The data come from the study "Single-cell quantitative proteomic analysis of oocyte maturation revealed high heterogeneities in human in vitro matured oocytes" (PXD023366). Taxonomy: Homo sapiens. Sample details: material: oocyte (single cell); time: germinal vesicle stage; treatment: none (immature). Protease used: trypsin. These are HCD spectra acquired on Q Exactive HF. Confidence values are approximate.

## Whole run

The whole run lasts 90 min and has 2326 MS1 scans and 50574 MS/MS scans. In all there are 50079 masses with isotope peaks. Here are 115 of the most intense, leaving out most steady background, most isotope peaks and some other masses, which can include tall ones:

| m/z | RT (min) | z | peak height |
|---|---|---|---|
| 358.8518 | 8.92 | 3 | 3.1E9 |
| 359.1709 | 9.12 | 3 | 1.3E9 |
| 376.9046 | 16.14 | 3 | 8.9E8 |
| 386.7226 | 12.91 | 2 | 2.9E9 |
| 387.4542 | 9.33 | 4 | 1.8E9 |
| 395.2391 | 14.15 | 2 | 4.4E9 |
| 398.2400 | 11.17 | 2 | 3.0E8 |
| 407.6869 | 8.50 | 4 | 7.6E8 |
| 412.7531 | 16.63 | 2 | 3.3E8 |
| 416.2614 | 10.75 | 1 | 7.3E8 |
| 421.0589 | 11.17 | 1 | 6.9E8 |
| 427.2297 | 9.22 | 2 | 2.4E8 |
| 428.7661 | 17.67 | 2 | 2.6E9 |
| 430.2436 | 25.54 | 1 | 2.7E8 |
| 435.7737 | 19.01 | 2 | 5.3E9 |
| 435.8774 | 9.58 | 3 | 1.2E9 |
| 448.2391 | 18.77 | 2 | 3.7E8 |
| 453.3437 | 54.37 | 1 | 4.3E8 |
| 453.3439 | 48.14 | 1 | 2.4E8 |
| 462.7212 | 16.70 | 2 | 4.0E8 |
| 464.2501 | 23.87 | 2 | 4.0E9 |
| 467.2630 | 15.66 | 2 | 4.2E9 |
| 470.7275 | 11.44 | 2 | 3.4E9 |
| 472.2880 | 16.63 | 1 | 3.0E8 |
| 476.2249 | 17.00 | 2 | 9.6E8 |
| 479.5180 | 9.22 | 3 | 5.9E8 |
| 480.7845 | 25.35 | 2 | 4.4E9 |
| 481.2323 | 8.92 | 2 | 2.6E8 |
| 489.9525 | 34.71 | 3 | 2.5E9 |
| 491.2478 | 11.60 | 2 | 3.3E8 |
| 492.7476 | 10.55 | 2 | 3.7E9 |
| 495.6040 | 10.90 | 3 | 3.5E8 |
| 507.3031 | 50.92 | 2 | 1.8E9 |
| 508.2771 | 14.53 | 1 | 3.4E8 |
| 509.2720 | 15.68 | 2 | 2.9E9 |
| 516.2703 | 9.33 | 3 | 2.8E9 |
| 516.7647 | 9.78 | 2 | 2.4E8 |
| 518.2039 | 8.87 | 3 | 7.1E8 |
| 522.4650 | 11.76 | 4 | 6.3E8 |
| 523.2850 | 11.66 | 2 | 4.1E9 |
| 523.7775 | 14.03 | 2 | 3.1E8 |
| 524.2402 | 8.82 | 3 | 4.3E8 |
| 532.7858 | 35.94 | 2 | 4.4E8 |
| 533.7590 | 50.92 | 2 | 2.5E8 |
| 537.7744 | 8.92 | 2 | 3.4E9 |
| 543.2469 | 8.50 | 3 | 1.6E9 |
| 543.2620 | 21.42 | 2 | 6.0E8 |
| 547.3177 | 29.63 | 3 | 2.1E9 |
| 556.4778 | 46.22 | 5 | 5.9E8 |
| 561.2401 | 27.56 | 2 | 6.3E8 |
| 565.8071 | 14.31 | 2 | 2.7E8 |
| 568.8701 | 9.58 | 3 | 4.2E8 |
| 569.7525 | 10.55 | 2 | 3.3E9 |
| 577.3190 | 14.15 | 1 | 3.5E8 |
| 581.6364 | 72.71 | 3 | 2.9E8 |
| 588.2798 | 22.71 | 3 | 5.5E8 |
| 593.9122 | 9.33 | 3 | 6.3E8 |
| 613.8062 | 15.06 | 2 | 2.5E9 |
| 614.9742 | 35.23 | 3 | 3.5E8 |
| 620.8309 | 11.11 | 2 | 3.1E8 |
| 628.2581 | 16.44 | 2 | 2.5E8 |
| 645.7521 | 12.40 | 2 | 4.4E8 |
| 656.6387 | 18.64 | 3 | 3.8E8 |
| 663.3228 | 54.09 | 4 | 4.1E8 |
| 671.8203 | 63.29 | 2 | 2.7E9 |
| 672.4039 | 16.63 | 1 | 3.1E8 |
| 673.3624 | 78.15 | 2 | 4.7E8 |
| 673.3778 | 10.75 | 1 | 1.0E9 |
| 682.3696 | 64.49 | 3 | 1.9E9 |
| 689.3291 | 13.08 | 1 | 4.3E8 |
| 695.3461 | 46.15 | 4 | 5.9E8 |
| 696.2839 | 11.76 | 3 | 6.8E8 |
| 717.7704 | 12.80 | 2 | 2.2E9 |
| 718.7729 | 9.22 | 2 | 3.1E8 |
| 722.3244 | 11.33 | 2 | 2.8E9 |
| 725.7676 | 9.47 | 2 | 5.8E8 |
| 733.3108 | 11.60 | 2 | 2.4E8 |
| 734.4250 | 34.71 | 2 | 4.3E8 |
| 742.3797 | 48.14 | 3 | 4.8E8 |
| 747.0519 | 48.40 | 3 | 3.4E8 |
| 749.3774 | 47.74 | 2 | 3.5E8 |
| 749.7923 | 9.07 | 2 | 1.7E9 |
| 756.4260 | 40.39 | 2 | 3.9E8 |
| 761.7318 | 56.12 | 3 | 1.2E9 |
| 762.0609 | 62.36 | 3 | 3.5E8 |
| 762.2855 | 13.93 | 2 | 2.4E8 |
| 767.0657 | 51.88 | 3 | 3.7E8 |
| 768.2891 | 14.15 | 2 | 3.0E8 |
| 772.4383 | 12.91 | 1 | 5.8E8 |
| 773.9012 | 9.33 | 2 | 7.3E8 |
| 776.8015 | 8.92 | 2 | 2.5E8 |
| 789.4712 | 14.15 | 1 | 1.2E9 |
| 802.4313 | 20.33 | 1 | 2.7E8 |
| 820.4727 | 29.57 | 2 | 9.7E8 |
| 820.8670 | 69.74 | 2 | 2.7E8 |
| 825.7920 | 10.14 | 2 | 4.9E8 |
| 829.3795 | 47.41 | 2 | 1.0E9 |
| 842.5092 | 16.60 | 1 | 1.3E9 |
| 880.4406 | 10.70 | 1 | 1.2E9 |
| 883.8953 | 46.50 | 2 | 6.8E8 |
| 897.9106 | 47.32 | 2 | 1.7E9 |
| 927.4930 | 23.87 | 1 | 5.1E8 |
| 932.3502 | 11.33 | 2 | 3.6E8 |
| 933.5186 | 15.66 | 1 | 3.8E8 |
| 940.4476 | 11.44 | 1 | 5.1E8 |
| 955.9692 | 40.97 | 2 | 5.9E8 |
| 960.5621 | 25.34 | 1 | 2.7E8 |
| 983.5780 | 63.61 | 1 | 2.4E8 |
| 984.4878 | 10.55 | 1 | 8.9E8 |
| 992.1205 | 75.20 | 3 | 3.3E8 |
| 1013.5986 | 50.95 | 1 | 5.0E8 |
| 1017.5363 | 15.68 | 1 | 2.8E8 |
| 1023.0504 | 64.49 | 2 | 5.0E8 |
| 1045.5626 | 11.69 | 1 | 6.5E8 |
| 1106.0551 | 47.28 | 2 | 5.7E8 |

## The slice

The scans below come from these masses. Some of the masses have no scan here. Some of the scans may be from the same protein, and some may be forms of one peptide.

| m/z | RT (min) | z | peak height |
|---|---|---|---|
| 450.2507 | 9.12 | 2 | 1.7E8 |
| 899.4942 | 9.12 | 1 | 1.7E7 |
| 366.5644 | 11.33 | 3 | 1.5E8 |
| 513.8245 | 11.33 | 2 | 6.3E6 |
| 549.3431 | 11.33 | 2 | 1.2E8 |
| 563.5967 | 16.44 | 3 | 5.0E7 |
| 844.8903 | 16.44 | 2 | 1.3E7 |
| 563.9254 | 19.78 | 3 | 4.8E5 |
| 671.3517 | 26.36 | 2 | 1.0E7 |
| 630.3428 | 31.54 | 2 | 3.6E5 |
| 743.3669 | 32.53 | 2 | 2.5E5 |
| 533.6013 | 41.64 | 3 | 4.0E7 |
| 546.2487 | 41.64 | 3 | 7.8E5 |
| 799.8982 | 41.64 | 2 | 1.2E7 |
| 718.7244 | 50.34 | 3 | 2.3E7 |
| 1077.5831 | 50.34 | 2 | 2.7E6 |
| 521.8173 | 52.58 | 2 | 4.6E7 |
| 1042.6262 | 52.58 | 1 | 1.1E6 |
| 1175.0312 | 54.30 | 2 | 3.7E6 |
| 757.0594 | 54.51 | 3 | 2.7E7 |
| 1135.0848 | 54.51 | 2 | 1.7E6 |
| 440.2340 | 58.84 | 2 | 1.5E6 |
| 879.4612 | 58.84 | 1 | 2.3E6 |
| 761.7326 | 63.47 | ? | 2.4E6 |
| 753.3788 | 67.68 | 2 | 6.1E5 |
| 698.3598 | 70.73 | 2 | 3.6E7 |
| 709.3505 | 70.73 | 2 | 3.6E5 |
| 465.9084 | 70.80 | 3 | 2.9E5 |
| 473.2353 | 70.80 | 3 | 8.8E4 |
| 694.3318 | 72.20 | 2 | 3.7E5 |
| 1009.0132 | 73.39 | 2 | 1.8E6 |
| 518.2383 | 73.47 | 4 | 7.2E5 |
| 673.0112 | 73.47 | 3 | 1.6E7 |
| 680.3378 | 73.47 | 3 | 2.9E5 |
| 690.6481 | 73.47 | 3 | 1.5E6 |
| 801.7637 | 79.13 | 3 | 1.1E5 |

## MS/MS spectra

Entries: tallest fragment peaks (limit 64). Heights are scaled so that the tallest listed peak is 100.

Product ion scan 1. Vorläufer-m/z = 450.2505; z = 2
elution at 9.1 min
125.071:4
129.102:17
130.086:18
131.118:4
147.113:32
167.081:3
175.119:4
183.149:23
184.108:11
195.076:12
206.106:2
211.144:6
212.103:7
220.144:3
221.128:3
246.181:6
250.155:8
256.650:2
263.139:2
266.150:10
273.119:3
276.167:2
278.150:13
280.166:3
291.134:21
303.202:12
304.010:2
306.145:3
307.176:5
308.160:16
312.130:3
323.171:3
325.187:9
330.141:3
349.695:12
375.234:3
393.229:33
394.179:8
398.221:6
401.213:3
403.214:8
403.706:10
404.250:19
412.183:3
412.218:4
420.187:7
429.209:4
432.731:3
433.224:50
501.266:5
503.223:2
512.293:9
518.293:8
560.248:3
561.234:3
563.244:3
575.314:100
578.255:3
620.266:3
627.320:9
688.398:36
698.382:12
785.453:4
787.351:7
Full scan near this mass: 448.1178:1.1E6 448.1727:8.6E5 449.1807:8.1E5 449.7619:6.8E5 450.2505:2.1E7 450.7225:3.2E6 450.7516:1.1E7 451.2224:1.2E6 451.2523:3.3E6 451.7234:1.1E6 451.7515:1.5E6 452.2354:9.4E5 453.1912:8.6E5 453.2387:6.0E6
Top candidate: NPIGNTGVK
Confidence: 0.99
Alternative assignments: none
From: NACHT, LRR and PYD domains-containing protein 2 (NLRP2, Q9NX02)
Peak annotations: y1 147.11 | y2 246.18 | y3 303.20 | y4 404.25 | y5 518.29 | y6 575.31 | y7 688.40 | y8 785.45 | y8(2+) 393.23 | b2 212.10 | b3 325.19 | y1-H2O 129.10 | y1-NH3 130.09 | y5-NH3 501.27 | b2-NH3 195.08 | b3-H2O 307.18 | b3-NH3 308.16 | a2 184.11 | int(PI-CO) 183.15 | int(PI) 211.14 | int(GNT) 273.12 | int(GNTG) 330.14

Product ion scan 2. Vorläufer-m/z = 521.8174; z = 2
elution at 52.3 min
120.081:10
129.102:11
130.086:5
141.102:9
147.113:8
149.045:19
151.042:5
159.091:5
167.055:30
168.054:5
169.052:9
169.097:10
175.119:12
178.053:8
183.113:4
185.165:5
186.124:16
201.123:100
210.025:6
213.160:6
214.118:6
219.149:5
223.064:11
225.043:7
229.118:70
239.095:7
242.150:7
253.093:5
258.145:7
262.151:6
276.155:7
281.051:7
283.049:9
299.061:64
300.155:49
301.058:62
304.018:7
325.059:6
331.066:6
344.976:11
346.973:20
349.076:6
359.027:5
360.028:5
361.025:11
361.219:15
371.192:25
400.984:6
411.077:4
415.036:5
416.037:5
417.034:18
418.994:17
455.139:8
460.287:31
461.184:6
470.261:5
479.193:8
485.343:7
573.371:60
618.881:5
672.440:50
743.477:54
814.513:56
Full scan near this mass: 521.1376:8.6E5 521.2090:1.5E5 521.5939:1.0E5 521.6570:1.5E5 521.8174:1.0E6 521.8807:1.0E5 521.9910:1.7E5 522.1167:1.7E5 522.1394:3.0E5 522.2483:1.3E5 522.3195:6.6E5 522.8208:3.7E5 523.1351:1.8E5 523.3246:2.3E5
Top candidate: DLAAVLVVSR
Confidence: 0.99
Alternative assignments: none
From: NACHT, LRR and PYD domains-containing protein 2 (NLRP2, Q9NX02)
Peak annotations: y1 175.12 | y2 262.15 | y3 361.22 | y4 460.29 | y5 573.37 | y6 672.44 | y7 743.48 | y8 814.51 | b2 229.12 | b3 300.16 | b4 371.19 | b5 470.26 | a2 201.12 | int(VL-CO) 185.17 | int(VL) 213.16 | int(AAV) 242.15

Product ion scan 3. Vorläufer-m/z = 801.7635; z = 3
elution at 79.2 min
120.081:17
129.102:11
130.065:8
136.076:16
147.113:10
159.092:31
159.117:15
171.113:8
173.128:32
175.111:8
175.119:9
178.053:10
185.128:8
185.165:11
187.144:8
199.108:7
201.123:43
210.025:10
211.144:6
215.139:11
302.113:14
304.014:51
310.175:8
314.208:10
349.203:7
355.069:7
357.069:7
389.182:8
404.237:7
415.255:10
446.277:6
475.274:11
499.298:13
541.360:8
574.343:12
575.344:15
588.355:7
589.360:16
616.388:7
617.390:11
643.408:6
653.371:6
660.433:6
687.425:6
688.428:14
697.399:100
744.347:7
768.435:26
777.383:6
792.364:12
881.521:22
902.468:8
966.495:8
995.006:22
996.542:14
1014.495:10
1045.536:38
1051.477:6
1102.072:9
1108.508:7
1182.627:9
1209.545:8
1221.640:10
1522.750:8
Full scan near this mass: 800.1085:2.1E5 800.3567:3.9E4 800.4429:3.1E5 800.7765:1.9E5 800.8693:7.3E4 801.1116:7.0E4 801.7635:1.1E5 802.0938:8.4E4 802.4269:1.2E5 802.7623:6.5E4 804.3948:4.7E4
Top candidate: none found

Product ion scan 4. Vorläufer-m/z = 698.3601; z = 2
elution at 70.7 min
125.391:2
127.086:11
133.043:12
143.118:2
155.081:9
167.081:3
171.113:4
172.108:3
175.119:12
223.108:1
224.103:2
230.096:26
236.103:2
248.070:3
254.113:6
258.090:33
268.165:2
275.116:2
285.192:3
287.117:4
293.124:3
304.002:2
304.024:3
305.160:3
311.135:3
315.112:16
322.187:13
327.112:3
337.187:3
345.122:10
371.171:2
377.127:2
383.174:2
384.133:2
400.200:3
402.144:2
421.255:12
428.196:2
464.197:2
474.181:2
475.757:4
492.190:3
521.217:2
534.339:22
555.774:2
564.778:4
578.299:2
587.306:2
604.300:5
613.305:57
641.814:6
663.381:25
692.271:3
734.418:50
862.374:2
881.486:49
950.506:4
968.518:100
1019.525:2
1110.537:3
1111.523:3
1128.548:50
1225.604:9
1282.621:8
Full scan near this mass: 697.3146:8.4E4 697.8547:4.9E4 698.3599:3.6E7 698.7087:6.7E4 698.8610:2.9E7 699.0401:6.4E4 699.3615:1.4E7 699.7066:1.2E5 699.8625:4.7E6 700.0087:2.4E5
Top candidate: LGPC[Carbamidomethyl]SFAELVFR
Confidence: 0.99
Alternative assignments: none
From: NACHT, LRR and PYD domains-containing protein 2 (NLRP2, Q9NX02)
Peak annotations: y1 175.12 | y2 322.19 | y3 421.26 | y4 534.34 | y5 663.38 | y6 734.42 | y7 881.49 | y8 968.52 | y9 1128.55 | y9(2+) 564.78 | y10 1225.60 | y10(2+) 613.31 | y11 1282.62 | y11(2+) 641.81 | b2 171.11 | b3 268.17 | b4 428.20 | b8 862.37 | y2-NH3 305.16 | y8-H2O 950.51 | y8-H2O(2+) 475.76 | y9-H2O 1110.54 | y9-NH3 1111.52 | y9-H2O(2+) 555.77 | y10-H2O(2+) 604.30 | a2 143.12 | a4 400.20 | int(GP-CO) 127.09 | int(GP) 155.08 | int(PC[Carbamidomethyl]-CO) 230.10 | int(C[Carbamidomethyl]S) 248.07 | int(PC[Carbamidomethyl]) 258.09 | int(GPC[Carbamidomethyl]) 315.11 | int(PC[Carbamidomethyl]S-H2O) 327.11 | int(PC[Carbamidomethyl]S) 345.12 | int(GPC[Carbamidomethyl]S) 402.14 | int(PC[Carbamidomethyl]SF) 492.19 | int(PC[Carbamidomethyl]SFAE) 692.27 | immonium C(cam) 133.04

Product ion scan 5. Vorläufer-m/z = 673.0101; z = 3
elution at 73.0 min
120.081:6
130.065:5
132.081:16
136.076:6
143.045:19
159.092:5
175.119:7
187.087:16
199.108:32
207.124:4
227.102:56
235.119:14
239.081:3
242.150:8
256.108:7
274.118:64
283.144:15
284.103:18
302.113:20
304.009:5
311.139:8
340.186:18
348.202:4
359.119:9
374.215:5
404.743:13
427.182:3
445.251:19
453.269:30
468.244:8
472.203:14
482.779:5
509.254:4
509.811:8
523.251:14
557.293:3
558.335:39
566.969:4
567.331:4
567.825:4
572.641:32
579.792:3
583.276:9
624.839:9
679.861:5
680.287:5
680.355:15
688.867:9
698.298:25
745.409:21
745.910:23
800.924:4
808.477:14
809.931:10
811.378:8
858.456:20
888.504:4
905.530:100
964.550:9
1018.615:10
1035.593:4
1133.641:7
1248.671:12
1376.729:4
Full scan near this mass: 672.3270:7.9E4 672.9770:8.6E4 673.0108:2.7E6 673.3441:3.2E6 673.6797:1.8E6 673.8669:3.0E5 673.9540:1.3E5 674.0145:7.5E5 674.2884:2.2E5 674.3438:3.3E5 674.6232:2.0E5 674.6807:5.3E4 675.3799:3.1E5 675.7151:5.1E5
Top candidate: DWPELQDDIPHILAQAR
Confidence: 0.99
Alternative assignments: none
From: NACHT, LRR and PYD domains-containing protein 2 (NLRP2, Q9NX02)
Peak annotations: y1 175.12 | y3 374.22 | y4 445.25 | y5 558.34 | y7 808.48 | y7(2+) 404.74 | y8 905.53 | y8(2+) 453.27 | y9 1018.62 | y9(2+) 509.81 | y10 1133.64 | y11 1248.67 | y11(2+) 624.84 | y12 1376.73 | y12(2+) 688.87 | y13(2+) 745.41 | y14(2+) 809.93 | y15(2+) 858.46 | y15(3+) 572.64 | b2 302.11 | y8-NH3 888.50 | y12-H2O(2+) 679.86 | y12-NH3(2+) 680.36 | y14-H2O(2+) 800.92 | b2-H2O 284.10 | a2 274.12 | int(PE-CO) 199.11 | int(PH-CO) 207.12 | int(PE) 227.10 | int(PH) 235.12 | int(LQ) 242.15 | int(PEL) 340.19 | int(IPH) 348.20 | int(QDD) 359.12 | int(PELQ) 468.24 | int(LQDD) 472.20 | int(PELQD) 583.28 | int(PELQDD) 698.30 | immonium W 159.09 | y13(2+) isotope 745.91

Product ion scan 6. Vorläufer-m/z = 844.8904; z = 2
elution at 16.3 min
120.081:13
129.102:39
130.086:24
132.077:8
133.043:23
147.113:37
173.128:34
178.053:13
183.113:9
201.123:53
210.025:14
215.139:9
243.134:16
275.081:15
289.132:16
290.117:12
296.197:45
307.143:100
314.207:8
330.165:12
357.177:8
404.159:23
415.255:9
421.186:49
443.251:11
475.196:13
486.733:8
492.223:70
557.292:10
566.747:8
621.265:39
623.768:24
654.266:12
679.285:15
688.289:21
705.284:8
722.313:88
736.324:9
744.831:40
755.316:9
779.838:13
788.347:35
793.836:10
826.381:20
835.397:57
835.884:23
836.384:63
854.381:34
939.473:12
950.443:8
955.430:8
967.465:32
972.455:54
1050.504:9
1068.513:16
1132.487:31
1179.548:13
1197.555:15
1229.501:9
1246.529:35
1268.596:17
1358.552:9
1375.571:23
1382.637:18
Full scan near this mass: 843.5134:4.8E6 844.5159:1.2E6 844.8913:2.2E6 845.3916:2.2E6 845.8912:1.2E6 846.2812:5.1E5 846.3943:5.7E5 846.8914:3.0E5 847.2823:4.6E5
Top candidate: LSLENC[Carbamidomethyl]HLTEANC[Carbamidomethyl]K
Confidence: 0.99
Alternative assignments: none
From: NACHT, LRR and PYD domains-containing protein 2 (NLRP2, Q9NX02)
Peak annotations: y1 147.11 | y2 307.14 | y3 421.19 | y4 492.22 | y5 621.27 | y6 722.31 | y7 835.40 | y8 972.46 | y8(2+) 486.73 | y9 1132.49 | y9(2+) 566.75 | y10 1246.53 | y10(2+) 623.77 | y11 1375.57 | y11(2+) 688.29 | y12(2+) 744.83 | y13(2+) 788.35 | b2 201.12 | b3 314.21 | b4 443.25 | b5 557.29 | b7 854.38 | b8 967.47 | b9 1068.51 | b10 1197.56 | b11 1268.60 | b12 1382.64 | y1-H2O 129.10 | y1-NH3 130.09 | y2-H2O 289.13 | y2-NH3 290.12 | y3-NH3 404.16 | y4-NH3 475.20 | y6-NH3 705.28 | y8-NH3 955.43 | y10-NH3 1229.50 | y11-NH3 1358.55 | y11-H2O(2+) 679.29 | y12-NH3(2+) 736.32 | y13-NH3(2+) 779.84 | b2-H2O 183.11 | b3-H2O 296.20 | b8-NH3 950.44 | b9-H2O 1050.50 | b10-H2O 1179.55 | a2 173.13 | a4 415.26 | a8 939.47 | p-H2O(2+) 835.88 | p-NH3(2+) 836.38 | int(LT) 215.14 | int(LE) 243.13 | int(NC[Carbamidomethyl]) 275.08 | int(SLE) 330.17 | int(LEN) 357.18 | immonium C(cam) 133.04

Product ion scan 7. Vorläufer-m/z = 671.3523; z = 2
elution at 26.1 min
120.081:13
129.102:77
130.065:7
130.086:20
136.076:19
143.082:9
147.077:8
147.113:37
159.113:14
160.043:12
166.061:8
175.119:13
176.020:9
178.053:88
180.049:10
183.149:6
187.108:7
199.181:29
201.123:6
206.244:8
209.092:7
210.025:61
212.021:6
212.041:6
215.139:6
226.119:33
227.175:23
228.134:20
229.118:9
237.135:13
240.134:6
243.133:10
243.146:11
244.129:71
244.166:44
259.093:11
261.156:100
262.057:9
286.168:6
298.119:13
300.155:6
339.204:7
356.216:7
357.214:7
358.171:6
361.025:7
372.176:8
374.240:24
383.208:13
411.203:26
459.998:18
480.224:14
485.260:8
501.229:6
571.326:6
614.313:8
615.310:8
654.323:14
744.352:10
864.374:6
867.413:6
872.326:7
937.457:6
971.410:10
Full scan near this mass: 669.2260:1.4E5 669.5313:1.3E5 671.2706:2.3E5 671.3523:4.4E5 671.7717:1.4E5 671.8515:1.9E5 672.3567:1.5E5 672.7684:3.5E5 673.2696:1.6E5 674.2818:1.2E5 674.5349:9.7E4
Top candidate: LLEEIEEKNPQ
Confidence: 0.99
Alternative assignments: none
From: NACHT, LRR and PYD domains-containing protein 2 (NLRP2, Q9NX02)
Peak annotations: y1 147.08 | y2 244.13 | y3 358.17 | y5 615.31 | y6 744.35 | b2 227.18 | b3 356.22 | b4 485.26 | y2-H2O 226.12 | a2 199.18

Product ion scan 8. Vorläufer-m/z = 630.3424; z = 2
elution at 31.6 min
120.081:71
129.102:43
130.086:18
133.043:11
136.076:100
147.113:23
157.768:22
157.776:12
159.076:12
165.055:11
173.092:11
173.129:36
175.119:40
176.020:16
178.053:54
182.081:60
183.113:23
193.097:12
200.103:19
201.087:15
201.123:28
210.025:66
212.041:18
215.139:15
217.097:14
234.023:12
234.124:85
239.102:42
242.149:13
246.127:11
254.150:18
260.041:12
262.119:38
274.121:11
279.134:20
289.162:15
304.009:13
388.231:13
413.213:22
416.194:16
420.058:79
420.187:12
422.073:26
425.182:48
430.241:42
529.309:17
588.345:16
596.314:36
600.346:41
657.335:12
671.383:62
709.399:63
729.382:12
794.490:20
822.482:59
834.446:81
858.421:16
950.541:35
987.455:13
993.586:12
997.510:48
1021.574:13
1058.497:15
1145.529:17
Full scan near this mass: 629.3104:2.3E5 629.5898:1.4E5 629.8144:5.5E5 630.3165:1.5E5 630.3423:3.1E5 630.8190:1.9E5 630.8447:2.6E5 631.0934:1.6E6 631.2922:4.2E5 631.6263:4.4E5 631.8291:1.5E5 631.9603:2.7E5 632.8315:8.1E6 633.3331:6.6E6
Top candidate: LRNPDLIQAGY
Confidence: 0.99
Alternative assignments: none
From: NACHT, LRR and PYD domains-containing protein 2 (NLRP2, Q9NX02)
Peak annotations: y1 182.08 | y2 239.10 | b5 596.31 | b6 709.40 | b7 822.48 | b8 950.54 | b9 1021.57 | y4-H2O 420.19 | a7 794.49 | a9 993.59 | immonium Y 136.08

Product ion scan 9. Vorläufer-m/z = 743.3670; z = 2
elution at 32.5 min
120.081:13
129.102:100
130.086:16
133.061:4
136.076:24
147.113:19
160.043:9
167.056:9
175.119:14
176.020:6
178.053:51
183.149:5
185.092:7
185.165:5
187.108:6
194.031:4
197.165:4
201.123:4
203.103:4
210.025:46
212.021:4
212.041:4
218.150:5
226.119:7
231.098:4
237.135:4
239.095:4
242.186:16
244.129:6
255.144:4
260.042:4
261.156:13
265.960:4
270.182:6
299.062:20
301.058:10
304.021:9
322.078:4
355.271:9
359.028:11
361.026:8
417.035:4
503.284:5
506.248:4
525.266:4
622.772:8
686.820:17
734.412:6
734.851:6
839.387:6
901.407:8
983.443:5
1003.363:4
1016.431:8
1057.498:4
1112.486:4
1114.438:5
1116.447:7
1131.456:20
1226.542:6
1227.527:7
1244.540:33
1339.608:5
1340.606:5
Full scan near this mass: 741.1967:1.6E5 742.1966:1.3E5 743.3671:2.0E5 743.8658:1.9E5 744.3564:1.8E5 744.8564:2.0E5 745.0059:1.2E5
Top candidate: LKIDDFNDELNK + a sodium ion in place of a proton (+21.982 Da) (site open)
Confidence: 0.90
Alternative assignments: none
From: NACHT, LRR and PYD domains-containing protein 2 (NLRP2, Q9NX02)
Peak annotations: y1 147.11 | y2 261.16 | y4 503.28 | y7 901.41 | y8 1016.43 | y9 1131.46 | y10 1244.54 | y10(2+) 622.77 | y11(2+) 686.82 | b2 242.19 | b3 355.27 | b8 983.44 | b9 1112.49 | b11 1339.61 | y1-H2O 129.10 | y1-NH3 130.09 | y2-NH3 244.13 | y9-NH3 1114.44 | p-NH3(2+) 734.85 | immonium F 120.08 | b11 isotope 1340.61

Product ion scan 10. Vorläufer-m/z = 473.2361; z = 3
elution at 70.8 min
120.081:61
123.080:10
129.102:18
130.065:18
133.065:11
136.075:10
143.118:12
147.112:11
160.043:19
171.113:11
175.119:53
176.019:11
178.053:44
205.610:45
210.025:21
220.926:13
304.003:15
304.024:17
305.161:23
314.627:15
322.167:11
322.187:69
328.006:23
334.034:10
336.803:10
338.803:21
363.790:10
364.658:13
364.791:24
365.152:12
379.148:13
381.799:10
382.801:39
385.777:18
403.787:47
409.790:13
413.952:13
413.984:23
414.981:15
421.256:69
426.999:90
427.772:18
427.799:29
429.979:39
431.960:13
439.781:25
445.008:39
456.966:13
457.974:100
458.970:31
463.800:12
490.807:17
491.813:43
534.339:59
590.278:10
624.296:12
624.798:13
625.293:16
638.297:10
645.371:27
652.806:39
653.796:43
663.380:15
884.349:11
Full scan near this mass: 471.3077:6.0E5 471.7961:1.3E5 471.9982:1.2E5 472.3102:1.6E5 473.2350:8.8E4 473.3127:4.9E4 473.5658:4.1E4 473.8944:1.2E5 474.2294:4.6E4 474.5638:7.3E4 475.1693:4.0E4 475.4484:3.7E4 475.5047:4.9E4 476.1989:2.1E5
Against scan 4, this peptide measures about 21.98 Da heavier. Shared peaks include that scan's b2, y1, y2, y3 and y4. Moved by the same mass, divided by the ion's charge: that scan's b8 to 884.35, y10(2+) to 624.30, y11(2+) to 652.81.
Top candidate: LGPC[Carbamidomethyl]SFAELVFR plus a sodium ion in place of a proton (+21.982 Da), site not determined
Confidence: 0.90
Alternative assignments: none
From: NACHT, LRR and PYD domains-containing protein 2 (NLRP2, Q9NX02)
Peak annotations: y1 175.12 | y2 322.19 | y3 421.26 | y4 534.34 | y10(2+) 624.30 | y11(2+) 652.81 | b2 171.11 | b8 884.35 | y2-NH3 305.16 | a2 143.12 | immonium F 120.08 | y10(2+) isotope 624.80

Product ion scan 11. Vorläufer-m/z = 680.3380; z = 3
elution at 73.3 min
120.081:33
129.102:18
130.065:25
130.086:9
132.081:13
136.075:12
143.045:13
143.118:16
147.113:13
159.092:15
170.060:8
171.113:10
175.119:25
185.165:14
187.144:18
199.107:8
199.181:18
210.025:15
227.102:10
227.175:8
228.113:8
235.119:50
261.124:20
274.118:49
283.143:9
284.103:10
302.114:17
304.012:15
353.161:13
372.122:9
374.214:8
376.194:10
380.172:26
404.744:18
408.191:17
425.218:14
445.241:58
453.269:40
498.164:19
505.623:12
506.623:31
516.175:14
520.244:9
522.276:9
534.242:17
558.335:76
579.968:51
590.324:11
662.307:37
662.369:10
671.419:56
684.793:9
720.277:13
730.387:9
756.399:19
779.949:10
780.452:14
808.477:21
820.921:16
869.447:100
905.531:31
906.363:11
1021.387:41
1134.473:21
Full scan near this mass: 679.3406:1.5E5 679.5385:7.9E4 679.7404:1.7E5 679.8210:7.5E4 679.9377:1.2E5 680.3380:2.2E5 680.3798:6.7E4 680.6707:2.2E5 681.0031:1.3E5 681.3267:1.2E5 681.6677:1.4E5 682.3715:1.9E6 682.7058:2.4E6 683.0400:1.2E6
Compared with scan 5, the neutral mass is about 21.98 Da heavier. Recurring here: that scan's b2, y1, y3, y5, y7, y7(2+), y8 and y8(2+). Shifted by that mass, divided by the ion's charge: scan 5's y13(2+) to 756.40, y14(2+) to 820.92, y15(2+) to 869.45, y15(3+) to 579.97.
Top candidate: DWPELQDDIPHILAQAR with a sodium ion in place of a proton (+21.982 Da); the site is not settled
Confidence: 0.90
Alternative assignments: none
From: NACHT, LRR and PYD domains-containing protein 2 (NLRP2, Q9NX02)
Peak annotations: y1 175.12 | y3 374.21 | y5 558.34 | y6 671.42 | y7 808.48 | y7(2+) 404.74 | y8 905.53 | y8(2+) 453.27 | y13(2+) 756.40 | y14(2+) 820.92 | y15(2+) 869.45 | y15(3+) 579.97 | b2 302.11 | b7 906.36 | b8 1021.39 | b9 1134.47 | b11(2+) 684.79 | b2-H2O 284.10 | a2 274.12 | int(PE-CO) 199.11 | int(IL-CO) 199.18 | int(PE) 227.10 | int(IL) 227.18 | int(PH) 235.12 | int(PELQD[Cation:Na]D) 720.28 | immonium W 159.09

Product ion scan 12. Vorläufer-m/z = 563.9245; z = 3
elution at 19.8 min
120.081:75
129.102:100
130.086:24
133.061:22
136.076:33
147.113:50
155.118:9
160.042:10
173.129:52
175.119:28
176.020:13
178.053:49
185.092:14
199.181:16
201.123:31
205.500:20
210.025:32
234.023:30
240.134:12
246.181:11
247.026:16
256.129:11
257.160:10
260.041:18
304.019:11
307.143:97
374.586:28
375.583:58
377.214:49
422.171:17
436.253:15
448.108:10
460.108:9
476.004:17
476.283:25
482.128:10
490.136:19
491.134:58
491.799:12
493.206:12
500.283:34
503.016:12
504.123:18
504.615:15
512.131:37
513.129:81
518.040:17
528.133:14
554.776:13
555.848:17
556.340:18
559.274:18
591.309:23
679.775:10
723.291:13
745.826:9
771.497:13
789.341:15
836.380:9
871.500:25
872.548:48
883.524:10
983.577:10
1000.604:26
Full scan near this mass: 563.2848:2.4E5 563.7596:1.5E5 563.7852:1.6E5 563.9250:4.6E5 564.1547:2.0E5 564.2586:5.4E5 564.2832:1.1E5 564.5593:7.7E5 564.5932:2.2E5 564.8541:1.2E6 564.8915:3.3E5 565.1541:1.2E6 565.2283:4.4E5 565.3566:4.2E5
Compared with scan 6, this peptide measures about 0.99 Da heavier. Shared peaks include scan 6's b2, y1 and y2. Shifted by that mass: scan 6's y3 to 422.17, y4 to 493.21, y6 to 723.29, y7 to 836.38.
Top candidate: LSLENC[Carbamidomethyl]HLTEAN[Deamidated]C[Carbamidomethyl]K
Confidence: 0.99
Alternative assignments: none
From: NACHT, LRR and PYD domains-containing protein 2 (NLRP2, Q9NX02)
Peak annotations: y1 147.11 | y2 307.14 | y3 422.17 | y4 493.21 | y6 723.29 | y7 836.38 | b2 201.12 | y1-H2O 129.10 | y1-NH3 130.09 | y11-H2O(2+) 679.78 | a2 173.13

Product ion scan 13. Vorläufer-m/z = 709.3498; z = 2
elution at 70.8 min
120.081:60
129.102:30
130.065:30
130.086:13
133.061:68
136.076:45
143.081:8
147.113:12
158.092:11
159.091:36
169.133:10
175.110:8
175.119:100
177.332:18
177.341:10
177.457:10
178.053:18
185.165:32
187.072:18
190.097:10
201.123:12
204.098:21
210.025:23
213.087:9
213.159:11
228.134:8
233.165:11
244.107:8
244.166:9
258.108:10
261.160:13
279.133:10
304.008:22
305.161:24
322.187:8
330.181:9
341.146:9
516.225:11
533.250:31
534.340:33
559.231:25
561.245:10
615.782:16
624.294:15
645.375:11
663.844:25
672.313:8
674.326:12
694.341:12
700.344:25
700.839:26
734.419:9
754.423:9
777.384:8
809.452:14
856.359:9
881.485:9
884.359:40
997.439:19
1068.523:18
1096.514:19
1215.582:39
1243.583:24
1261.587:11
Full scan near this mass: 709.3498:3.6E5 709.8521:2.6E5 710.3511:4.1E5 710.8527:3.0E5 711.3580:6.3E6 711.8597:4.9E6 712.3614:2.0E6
Same neutral mass and time as scan 10, whose b8, y2, y4 and y10(2+) recur. So this is probably the same peptide, although on its own this scan gives no match.
Top candidate: no peptide assigned

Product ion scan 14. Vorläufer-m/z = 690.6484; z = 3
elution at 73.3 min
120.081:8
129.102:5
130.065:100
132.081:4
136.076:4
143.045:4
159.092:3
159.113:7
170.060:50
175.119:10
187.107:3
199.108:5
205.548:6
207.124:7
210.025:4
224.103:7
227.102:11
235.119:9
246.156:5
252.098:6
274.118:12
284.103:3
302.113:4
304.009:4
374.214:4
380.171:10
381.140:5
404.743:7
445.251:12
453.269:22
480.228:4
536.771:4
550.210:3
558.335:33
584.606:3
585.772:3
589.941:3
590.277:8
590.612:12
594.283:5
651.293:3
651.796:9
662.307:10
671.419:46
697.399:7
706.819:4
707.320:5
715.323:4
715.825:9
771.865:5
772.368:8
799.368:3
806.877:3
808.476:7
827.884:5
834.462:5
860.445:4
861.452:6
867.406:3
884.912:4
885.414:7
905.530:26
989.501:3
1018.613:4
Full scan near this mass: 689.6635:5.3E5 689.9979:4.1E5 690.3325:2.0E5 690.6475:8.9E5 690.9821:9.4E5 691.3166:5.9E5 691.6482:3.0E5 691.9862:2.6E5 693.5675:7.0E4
Relative to scan 5, this peptide measures about 52.91 Da heavier. Shared peaks include scan 5's y3, y4, y5, y7, y7(2+), y8, y8(2+) and y9. Moved by the same mass, divided by the ion's charge: scan 5's y11(2+) to 651.29, y12(2+) to 715.32, y13(2+) to 771.87, y15(2+) to 884.91, y15(3+) to 590.28.
Top candidate: DWPELQDDIPHILAQAR with an iron(III) ion in place of three protons (+52.911 Da) (unlocalised)
Confidence: 0.90
Alternative assignments: none
From: NACHT, LRR and PYD domains-containing protein 2 (NLRP2, Q9NX02)
Peak annotations: y1 175.12 | y2 246.16 | y3 374.21 | y4 445.25 | y5 558.34 | y6 671.42 | y7 808.48 | y7(2+) 404.74 | y8 905.53 | y8(2+) 453.27 | y9 1018.61 | y11(2+) 651.29 | y12(2+) 715.32 | y13(2+) 771.87 | y15(2+) 884.91 | y15(3+) 590.28 | b2 302.11 | b2-H2O 284.10 | a2 274.12 | immonium W 159.09 | y15(3+) isotope 590.61 | y13(2+) isotope 772.37 | y15(2+) isotope 885.41

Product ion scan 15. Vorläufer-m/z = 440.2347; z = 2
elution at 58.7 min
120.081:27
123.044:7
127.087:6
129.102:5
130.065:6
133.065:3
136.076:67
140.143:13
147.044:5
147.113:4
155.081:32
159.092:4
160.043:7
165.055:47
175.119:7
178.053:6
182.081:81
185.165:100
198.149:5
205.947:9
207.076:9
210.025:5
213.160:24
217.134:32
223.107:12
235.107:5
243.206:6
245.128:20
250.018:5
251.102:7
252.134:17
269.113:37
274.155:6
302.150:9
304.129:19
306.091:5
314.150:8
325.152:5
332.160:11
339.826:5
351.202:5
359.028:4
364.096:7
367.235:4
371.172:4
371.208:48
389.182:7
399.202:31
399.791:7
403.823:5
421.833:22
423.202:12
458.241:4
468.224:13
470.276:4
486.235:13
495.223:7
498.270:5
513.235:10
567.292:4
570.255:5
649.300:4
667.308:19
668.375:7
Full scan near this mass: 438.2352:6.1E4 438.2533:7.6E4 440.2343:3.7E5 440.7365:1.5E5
Top candidate: VLPGPFSY
Confidence: 0.98
Alternative assignments: none
From: NACHT, LRR and PYD domains-containing protein 2 (NLRP2, Q9NX02)
Peak annotations: y1 182.08 | y2 269.11 | y4 513.24 | y5 570.26 | y6 667.31 | b2 213.16 | b4 367.24 | y2-H2O 251.10 | y4-H2O 495.22 | y6-H2O 649.30 | a2 185.17 | int(PG-CO) 127.09 | int(PG) 155.08 | int(PF-CO) 217.13 | int(FS) 235.11 | int(PF) 245.13 | int(PGP) 252.13 | int(GPF) 302.15 | int(PFS-H2O) 314.15 | int(PFS) 332.16 | int(GPFS) 389.18 | int(PGPF) 399.20 | int(PGPFS) 486.24 | immonium F 120.08 | immonium Y 136.08

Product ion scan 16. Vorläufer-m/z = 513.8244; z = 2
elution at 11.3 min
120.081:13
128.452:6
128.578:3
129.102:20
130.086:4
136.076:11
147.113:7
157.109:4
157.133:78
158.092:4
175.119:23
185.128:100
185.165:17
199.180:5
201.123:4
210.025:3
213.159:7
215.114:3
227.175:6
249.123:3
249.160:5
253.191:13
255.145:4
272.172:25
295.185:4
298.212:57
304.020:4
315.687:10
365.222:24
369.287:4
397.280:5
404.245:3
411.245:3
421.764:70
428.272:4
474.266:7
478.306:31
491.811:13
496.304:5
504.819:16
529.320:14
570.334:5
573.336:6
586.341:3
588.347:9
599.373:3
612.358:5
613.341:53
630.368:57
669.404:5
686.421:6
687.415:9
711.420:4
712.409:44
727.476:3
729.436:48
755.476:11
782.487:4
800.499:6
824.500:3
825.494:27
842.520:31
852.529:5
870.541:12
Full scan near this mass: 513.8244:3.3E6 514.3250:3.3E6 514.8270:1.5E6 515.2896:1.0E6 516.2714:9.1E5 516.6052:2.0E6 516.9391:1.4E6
Top candidate: ALLVTTRPR
Confidence: 0.99
Alternative assignments: none
From: NACHT, LRR and PYD domains-containing protein 2 (NLRP2, Q9NX02) (or a close relative)
Peak annotations: y1 175.12 | y2 272.17 | y3 428.27 | y4 529.32 | y5 630.37 | y5(2+) 315.69 | y6 729.44 | y6(2+) 365.22 | y7 842.52 | y7(2+) 421.76 | y8(2+) 478.31 | b2 185.13 | b3 298.21 | b4 397.28 | b6 599.37 | b7 755.48 | b8 852.53 | y1-H2O 157.11 | y1-NH3 158.09 | y2-NH3 255.15 | y3-NH3 411.25 | y5-H2O 612.36 | y5-NH3 613.34 | y6-H2O 711.42 | y6-NH3 712.41 | y7-NH3 825.49 | a2 157.13 | a4 369.29 | p-H2O(2+) 504.82 | int(LV-CO) 185.17 | int(LL-CO) 199.18 | int(VT) 201.12 | int(LV) 213.16 | int(LL) 227.18

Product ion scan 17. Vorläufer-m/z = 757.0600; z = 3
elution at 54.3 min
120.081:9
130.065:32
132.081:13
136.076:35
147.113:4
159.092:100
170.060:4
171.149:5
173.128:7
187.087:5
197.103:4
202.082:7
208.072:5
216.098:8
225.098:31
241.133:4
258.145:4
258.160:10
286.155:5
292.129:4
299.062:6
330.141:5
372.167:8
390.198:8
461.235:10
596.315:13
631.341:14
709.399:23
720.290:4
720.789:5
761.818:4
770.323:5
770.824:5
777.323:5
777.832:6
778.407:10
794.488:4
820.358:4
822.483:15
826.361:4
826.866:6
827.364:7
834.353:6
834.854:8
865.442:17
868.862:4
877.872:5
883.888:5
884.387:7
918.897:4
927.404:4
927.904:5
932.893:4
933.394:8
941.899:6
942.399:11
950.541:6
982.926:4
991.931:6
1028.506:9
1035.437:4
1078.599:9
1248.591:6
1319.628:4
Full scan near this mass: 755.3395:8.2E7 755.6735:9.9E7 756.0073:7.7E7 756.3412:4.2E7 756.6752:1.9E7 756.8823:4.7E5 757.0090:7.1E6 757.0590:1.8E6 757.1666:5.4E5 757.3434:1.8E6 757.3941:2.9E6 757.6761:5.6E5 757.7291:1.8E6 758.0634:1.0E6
Relative to scan 8, the neutral mass is about 1009.49 Da heavier. Shared peaks include scan 8's b5, b6, b7 and b8. Moved by the same mass: that scan's y2 to 1248.59 (y11 here).
Top candidate: LRNPDLIQAGYYSFGLANEK
Confidence: 0.99
Alternative assignments: none
From: NACHT, LRR and PYD domains-containing protein 2 (NLRP2, Q9NX02)
Peak annotations: y1 147.11 | y3 390.20 | y4 461.24 | y6 631.34 | y7 778.41 | y8 865.44 | y9 1028.51 | y11 1248.59 | y12 1319.63 | b5 596.32 | b6 709.40 | b7 822.48 | b8 950.54 | b10 1078.60 | y2-H2O 258.15 | y3-NH3(2+) 187.09 | a7 794.49 | int(AGY) 292.13 | immonium F 120.08 | immonium Y 136.08

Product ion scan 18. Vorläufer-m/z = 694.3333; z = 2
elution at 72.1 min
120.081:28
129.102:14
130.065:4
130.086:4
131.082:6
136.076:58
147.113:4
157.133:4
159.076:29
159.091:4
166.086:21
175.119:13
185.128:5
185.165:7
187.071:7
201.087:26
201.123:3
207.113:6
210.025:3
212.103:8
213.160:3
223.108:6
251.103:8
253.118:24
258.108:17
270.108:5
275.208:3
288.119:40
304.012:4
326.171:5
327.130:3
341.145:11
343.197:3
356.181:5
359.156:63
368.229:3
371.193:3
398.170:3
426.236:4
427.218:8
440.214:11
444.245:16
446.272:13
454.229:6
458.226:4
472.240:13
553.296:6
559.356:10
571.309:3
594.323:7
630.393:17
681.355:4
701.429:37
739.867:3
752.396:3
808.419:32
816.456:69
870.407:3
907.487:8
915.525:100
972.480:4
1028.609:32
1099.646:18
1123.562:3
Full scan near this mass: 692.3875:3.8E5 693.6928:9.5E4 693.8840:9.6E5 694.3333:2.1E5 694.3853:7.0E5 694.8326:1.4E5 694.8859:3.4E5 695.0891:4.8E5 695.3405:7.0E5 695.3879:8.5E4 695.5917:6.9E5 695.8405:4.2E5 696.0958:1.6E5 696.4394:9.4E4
Top candidate: NPDLIQAGYYSF
Confidence: 0.95
Alternative assignments: none
From: NACHT, LRR and PYD domains-containing protein 2 (NLRP2, Q9NX02)
Peak annotations: y1 166.09 | y2 253.12 | b2 212.10 | b3 327.13 | b4 440.21 | b5 553.30 | b6 681.36 | b7 752.40 | b9 972.48 | y3-H2O 398.17 | immonium F 120.08 | immonium Y 136.08

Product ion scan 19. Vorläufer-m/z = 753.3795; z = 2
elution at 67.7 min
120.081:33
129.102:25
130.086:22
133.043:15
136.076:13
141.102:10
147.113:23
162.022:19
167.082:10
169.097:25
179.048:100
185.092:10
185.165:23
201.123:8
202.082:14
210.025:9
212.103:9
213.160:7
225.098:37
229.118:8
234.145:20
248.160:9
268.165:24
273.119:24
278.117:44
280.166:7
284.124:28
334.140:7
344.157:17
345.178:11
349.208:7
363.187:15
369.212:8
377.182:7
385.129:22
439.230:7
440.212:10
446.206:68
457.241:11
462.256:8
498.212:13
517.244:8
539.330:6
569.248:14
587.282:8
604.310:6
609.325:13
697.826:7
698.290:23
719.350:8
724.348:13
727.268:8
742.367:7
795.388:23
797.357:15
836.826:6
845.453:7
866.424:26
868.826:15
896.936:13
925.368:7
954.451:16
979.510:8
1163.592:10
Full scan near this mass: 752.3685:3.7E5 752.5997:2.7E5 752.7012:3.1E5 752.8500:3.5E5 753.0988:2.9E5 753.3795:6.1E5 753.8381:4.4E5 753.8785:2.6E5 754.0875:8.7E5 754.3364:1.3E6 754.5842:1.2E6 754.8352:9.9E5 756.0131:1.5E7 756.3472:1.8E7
Top candidate: SNAALFQLGSAPAVC[Carbamidomethyl]
Confidence: 0.99
Alternative assignments: none
From: NACHT, LRR and PYD domains-containing protein 2 (NLRP2, Q9NX02) (or a close relative)
Peak annotations: y1 179.05 | y2 278.12 | y4 446.21 | y5 517.24 | b2 202.08 | b3 273.12 | b4 344.16 | b5 457.24 | b6 604.31 | b8 845.45 | b5-H2O 439.23 | b5-NH3 440.21 | b6-NH3 587.28 | int(PAV) 268.17 | immonium F 120.08 | immonium C(cam) 133.04

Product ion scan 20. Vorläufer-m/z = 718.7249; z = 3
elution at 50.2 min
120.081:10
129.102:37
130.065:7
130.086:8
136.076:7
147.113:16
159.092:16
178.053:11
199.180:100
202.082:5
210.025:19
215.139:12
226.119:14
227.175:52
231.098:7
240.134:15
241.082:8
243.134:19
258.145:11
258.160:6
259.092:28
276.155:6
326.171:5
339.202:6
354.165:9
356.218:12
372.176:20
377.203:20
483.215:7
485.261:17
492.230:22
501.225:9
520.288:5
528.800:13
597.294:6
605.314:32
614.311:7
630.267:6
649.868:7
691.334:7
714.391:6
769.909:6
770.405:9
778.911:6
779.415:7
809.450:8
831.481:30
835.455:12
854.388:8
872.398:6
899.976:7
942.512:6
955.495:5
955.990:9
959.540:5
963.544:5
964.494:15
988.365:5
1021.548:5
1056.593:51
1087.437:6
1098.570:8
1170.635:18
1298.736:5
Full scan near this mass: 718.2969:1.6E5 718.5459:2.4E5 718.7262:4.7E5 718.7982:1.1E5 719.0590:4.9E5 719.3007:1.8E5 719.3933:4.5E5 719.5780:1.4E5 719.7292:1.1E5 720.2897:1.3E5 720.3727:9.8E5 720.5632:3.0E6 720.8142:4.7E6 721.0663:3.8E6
Against scan 7, this peptide measures about 812.46 Da heavier. Shared peaks include scan 7's b2, b3 and b4. Moved by the same mass: that scan's y1 to 959.54 (y8 here), y2 to 1056.59 (y9 here), y3 to 1170.64 (y10 here).
Top candidate: LLEEIEEKNPQLIIDTEK
Confidence: 0.99
Alternative assignments: none
From: NACHT, LRR and PYD domains-containing protein 2 (NLRP2, Q9NX02)
Peak annotations: y1 147.11 | y2 276.16 | y3 377.20 | y4 492.23 | y5 605.31 | y7 831.48 | y8 959.54 | y9 1056.59 | y9(2+) 528.80 | y10 1170.64 | y11 1298.74 | y11(2+) 649.87 | y12(2+) 714.39 | y13(2+) 778.91 | y14(2+) 835.46 | y15(2+) 899.98 | y16(2+) 964.49 | b2 227.18 | b3 356.22 | b4 485.26 | b9 1098.57 | y1-H2O 129.10 | y1-NH3 130.09 | y2-H2O 258.15 | y8-NH3 942.51 | y9-NH3(2+) 520.29 | y13-H2O(2+) 769.91 | y13-NH3(2+) 770.41 | y16-H2O(2+) 955.50 | y16-NH3(2+) 955.99 | a2 199.18 | int(LE-CO) 215.14 | int(PQ) 226.12 | int(TE) 231.10 | int(EE-H2O) 241.08 | int(LE) 243.13 | int(EE) 259.09 | int(PQL) 339.20 | int(LEE-H2O) 354.17 | int(LEE) 372.18 | y13(2+) isotope 779.42

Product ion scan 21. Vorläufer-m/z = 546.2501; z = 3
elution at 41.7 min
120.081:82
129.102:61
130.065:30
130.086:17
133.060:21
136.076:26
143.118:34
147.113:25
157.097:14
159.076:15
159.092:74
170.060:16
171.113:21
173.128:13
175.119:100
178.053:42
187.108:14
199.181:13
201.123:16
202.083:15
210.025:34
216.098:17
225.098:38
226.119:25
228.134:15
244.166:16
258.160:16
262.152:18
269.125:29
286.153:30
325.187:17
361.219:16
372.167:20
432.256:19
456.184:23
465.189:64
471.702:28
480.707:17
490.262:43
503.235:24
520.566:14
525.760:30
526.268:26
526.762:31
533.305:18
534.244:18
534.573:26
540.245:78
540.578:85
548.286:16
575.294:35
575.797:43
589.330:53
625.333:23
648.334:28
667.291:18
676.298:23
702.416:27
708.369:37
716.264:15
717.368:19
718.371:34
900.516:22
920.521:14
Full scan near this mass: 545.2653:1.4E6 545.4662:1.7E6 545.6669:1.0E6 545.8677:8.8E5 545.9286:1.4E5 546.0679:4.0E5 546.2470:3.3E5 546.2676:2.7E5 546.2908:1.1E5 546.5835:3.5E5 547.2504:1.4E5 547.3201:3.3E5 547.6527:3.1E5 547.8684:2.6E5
Top candidate: none found

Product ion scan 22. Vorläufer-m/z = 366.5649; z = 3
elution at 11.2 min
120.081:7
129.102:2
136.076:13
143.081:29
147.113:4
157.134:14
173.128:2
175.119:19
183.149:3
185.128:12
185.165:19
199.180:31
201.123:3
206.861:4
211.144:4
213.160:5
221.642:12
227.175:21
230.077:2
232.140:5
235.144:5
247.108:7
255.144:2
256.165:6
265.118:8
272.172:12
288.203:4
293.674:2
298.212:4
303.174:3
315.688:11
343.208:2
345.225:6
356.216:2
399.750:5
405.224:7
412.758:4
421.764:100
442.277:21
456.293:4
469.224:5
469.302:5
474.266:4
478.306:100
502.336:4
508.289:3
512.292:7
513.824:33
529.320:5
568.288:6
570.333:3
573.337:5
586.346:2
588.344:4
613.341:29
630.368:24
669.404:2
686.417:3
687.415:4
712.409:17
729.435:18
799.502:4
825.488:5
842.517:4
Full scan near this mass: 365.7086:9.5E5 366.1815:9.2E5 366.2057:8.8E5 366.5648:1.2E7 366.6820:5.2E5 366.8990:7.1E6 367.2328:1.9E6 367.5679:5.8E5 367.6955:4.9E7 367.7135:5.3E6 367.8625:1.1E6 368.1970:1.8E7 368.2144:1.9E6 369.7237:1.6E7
Against scan 16, the neutral mass is about 71.04 Da heavier. The two peak together, so the shorter may have broken off the longer in the ion source. The peaks in common include that scan's y2, y4, y5, y5(2+), y6, y7, y7(2+) and y8(2+). Moved by the same mass: that scan's b2 to 256.17 (b3 here).
Top candidate: AALLVTTRPR
Confidence: 0.99
Alternative assignments: none
From: NACHT, LRR and PYD domains-containing protein 2 (NLRP2, Q9NX02) (or a close relative)
Peak annotations: y1 175.12 | y2 272.17 | y4 529.32 | y5 630.37 | y5(2+) 315.69 | y6 729.44 | y7 842.52 | y7(2+) 421.76 | y8(2+) 478.31 | y9(2+) 513.82 | b2 143.08 | b3 256.17 | y2-NH3 255.14 | y4-NH3 512.29 | y5-NH3 613.34 | y6-NH3 712.41 | y6-H2O(2+) 356.22 | y7-NH3 825.49 | y7-H2O(2+) 412.76 | y8-H2O(2+) 469.30 | int(AL-CO) 157.13 | int(VT-CO) 173.13 | int(AL) 185.13 | int(LV-CO) 185.17 | int(LL-CO) 199.18 | int(VT) 201.12 | int(LV) 213.16 | int(LL) 227.18 | int(ALL) 298.21

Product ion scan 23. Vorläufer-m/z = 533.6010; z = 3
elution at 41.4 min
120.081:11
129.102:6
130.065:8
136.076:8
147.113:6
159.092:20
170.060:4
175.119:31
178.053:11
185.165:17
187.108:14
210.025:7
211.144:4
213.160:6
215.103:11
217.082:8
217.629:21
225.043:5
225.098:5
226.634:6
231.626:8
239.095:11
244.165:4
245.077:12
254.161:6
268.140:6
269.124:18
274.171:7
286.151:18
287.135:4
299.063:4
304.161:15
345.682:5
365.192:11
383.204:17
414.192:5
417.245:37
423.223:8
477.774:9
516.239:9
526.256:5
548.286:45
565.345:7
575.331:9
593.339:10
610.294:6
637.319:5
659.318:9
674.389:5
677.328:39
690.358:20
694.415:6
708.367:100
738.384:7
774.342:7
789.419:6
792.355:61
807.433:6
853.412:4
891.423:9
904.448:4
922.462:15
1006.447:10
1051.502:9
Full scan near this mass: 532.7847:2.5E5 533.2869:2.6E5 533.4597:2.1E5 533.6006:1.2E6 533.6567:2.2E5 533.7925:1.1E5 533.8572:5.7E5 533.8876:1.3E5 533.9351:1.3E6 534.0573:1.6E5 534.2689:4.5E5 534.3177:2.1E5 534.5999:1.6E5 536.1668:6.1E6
Top candidate: ERPPLDVDEMLER
Confidence: 0.99
Alternative assignments: none
From: NACHT, LRR and PYD domains-containing protein 2 (NLRP2, Q9NX02)
Peak annotations: y1 175.12 | y2 304.16 | y3 417.25 | y4 548.29 | y5 677.33 | y6 792.36 | y7 891.42 | y8 1006.45 | b2 286.15 | b3 383.20 | b5 593.34 | b6 708.37 | b7 807.43 | b8 922.46 | b9 1051.50 | b9(2+) 526.26 | y2-NH3 287.14 | y5-H2O 659.32 | y6-H2O 774.34 | b2-H2O 268.14 | b2-NH3 269.12 | b3-H2O 365.19 | b4-H2O(2+) 231.63 | b5-H2O 575.33 | b6-H2O 690.36 | b6-H2O(2+) 345.68 | b7-H2O 789.42 | b8-H2O 904.45 | a5 565.35 | int(DV-CO) 187.11 | int(PL) 211.14 | int(DV) 215.10 | int(DE-CO) 217.08 | int(DE) 245.08 | int(RP) 254.16 | int(PPLD) 423.22 | int(PPLDVD) 637.32

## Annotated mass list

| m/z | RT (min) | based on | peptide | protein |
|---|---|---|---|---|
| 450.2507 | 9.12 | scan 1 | NPIGNTGVK | NLRP2 |
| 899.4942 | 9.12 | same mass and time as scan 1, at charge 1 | NPIGNTGVK | NLRP2 |
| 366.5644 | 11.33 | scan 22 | AALLVTTRPR | NLRP2 (or a close relative) |
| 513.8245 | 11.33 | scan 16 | ALLVTTRPR | NLRP2 (or a close relative) |
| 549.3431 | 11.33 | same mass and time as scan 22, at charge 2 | AALLVTTRPR | NLRP2 (or a close relative) |
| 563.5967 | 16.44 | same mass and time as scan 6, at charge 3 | LSLENC[Carbamidomethyl]HLTEANC[Carbamidomethyl]K | NLRP2 |
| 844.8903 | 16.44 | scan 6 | LSLENC[Carbamidomethyl]HLTEANC[Carbamidomethyl]K | NLRP2 |
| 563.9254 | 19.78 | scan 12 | LSLENC[Carbamidomethyl]HLTEAN[Deamidated]C[Carbamidomethyl]K | NLRP2 |
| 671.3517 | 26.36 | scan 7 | LLEEIEEKNPQ | NLRP2 |
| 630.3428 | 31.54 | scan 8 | LRNPDLIQAGY | NLRP2 |
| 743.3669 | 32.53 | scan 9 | LKIDDFNDELNK and a sodium ion in place of a proton (+21.982 Da), position not fixed by the fragments | NLRP2 |
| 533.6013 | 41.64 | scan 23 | ERPPLDVDEMLER | NLRP2 |
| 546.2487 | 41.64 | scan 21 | unassigned | - |
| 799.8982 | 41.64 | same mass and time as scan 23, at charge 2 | ERPPLDVDEMLER | NLRP2 |
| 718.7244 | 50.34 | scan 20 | LLEEIEEKNPQLIIDTEK | NLRP2 |
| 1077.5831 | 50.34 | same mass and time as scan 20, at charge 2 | LLEEIEEKNPQLIIDTEK | NLRP2 |
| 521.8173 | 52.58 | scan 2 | DLAAVLVVSR | NLRP2 |
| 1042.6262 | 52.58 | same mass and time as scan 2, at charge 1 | DLAAVLVVSR | NLRP2 |
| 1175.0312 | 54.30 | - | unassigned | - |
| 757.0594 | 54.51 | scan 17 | LRNPDLIQAGYYSFGLANEK | NLRP2 |
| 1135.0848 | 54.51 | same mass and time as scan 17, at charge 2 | LRNPDLIQAGYYSFGLANEK | NLRP2 |
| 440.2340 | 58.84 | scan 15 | VLPGPFSY | NLRP2 |
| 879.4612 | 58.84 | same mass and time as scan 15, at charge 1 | VLPGPFSY | NLRP2 |
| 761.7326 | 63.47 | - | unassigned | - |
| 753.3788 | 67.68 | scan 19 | SNAALFQLGSAPAVC[Carbamidomethyl] | NLRP2 (or a close relative) |
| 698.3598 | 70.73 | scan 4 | LGPC[Carbamidomethyl]SFAELVFR | NLRP2 |
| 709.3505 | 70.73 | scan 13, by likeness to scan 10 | LGPC[Carbamidomethyl]SFAELVFR, carrying a sodium ion in place of a proton (+21.982 Da) at an undetermined site | NLRP2 |
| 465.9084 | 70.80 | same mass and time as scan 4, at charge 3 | LGPC[Carbamidomethyl]SFAELVFR | NLRP2 |
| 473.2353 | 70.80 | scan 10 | LGPC[Carbamidomethyl]SFAELVFR + a sodium ion in place of a proton (+21.982 Da) (site open) | NLRP2 |
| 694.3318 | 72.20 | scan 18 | NPDLIQAGYYSF | NLRP2 |
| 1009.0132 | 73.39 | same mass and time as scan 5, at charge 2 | DWPELQDDIPHILAQAR | NLRP2 |
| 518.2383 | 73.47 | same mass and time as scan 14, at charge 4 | DWPELQDDIPHILAQAR + an iron(III) ion in place of three protons (+52.911 Da) (site open) | NLRP2 |
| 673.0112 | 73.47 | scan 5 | DWPELQDDIPHILAQAR | NLRP2 |
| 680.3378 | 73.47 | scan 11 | DWPELQDDIPHILAQAR plus a sodium ion in place of a proton (+21.982 Da), site not determined | NLRP2 |
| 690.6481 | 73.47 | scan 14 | DWPELQDDIPHILAQAR plus an iron(III) ion in place of three protons (+52.911 Da), site not determined | NLRP2 |
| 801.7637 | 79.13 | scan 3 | unassigned | - |

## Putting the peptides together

- Scans 1, 2, 4, 5, 6, 7, 8, 9, 10, 11, 12, 14, 15, 16, 17, 18, 19, 20, 22 and 23: 16 peptides of NACHT, LRR and PYD domains-containing protein 2 (NLRP2, Q9NX02). These scans cover residues 114-126, 200-207, 253-281, 330-339, 387-401, 545-564, 845-868, 878-886 and 1018-1047 of its 1062 residues. 3 of the peptides could also come from a close relative.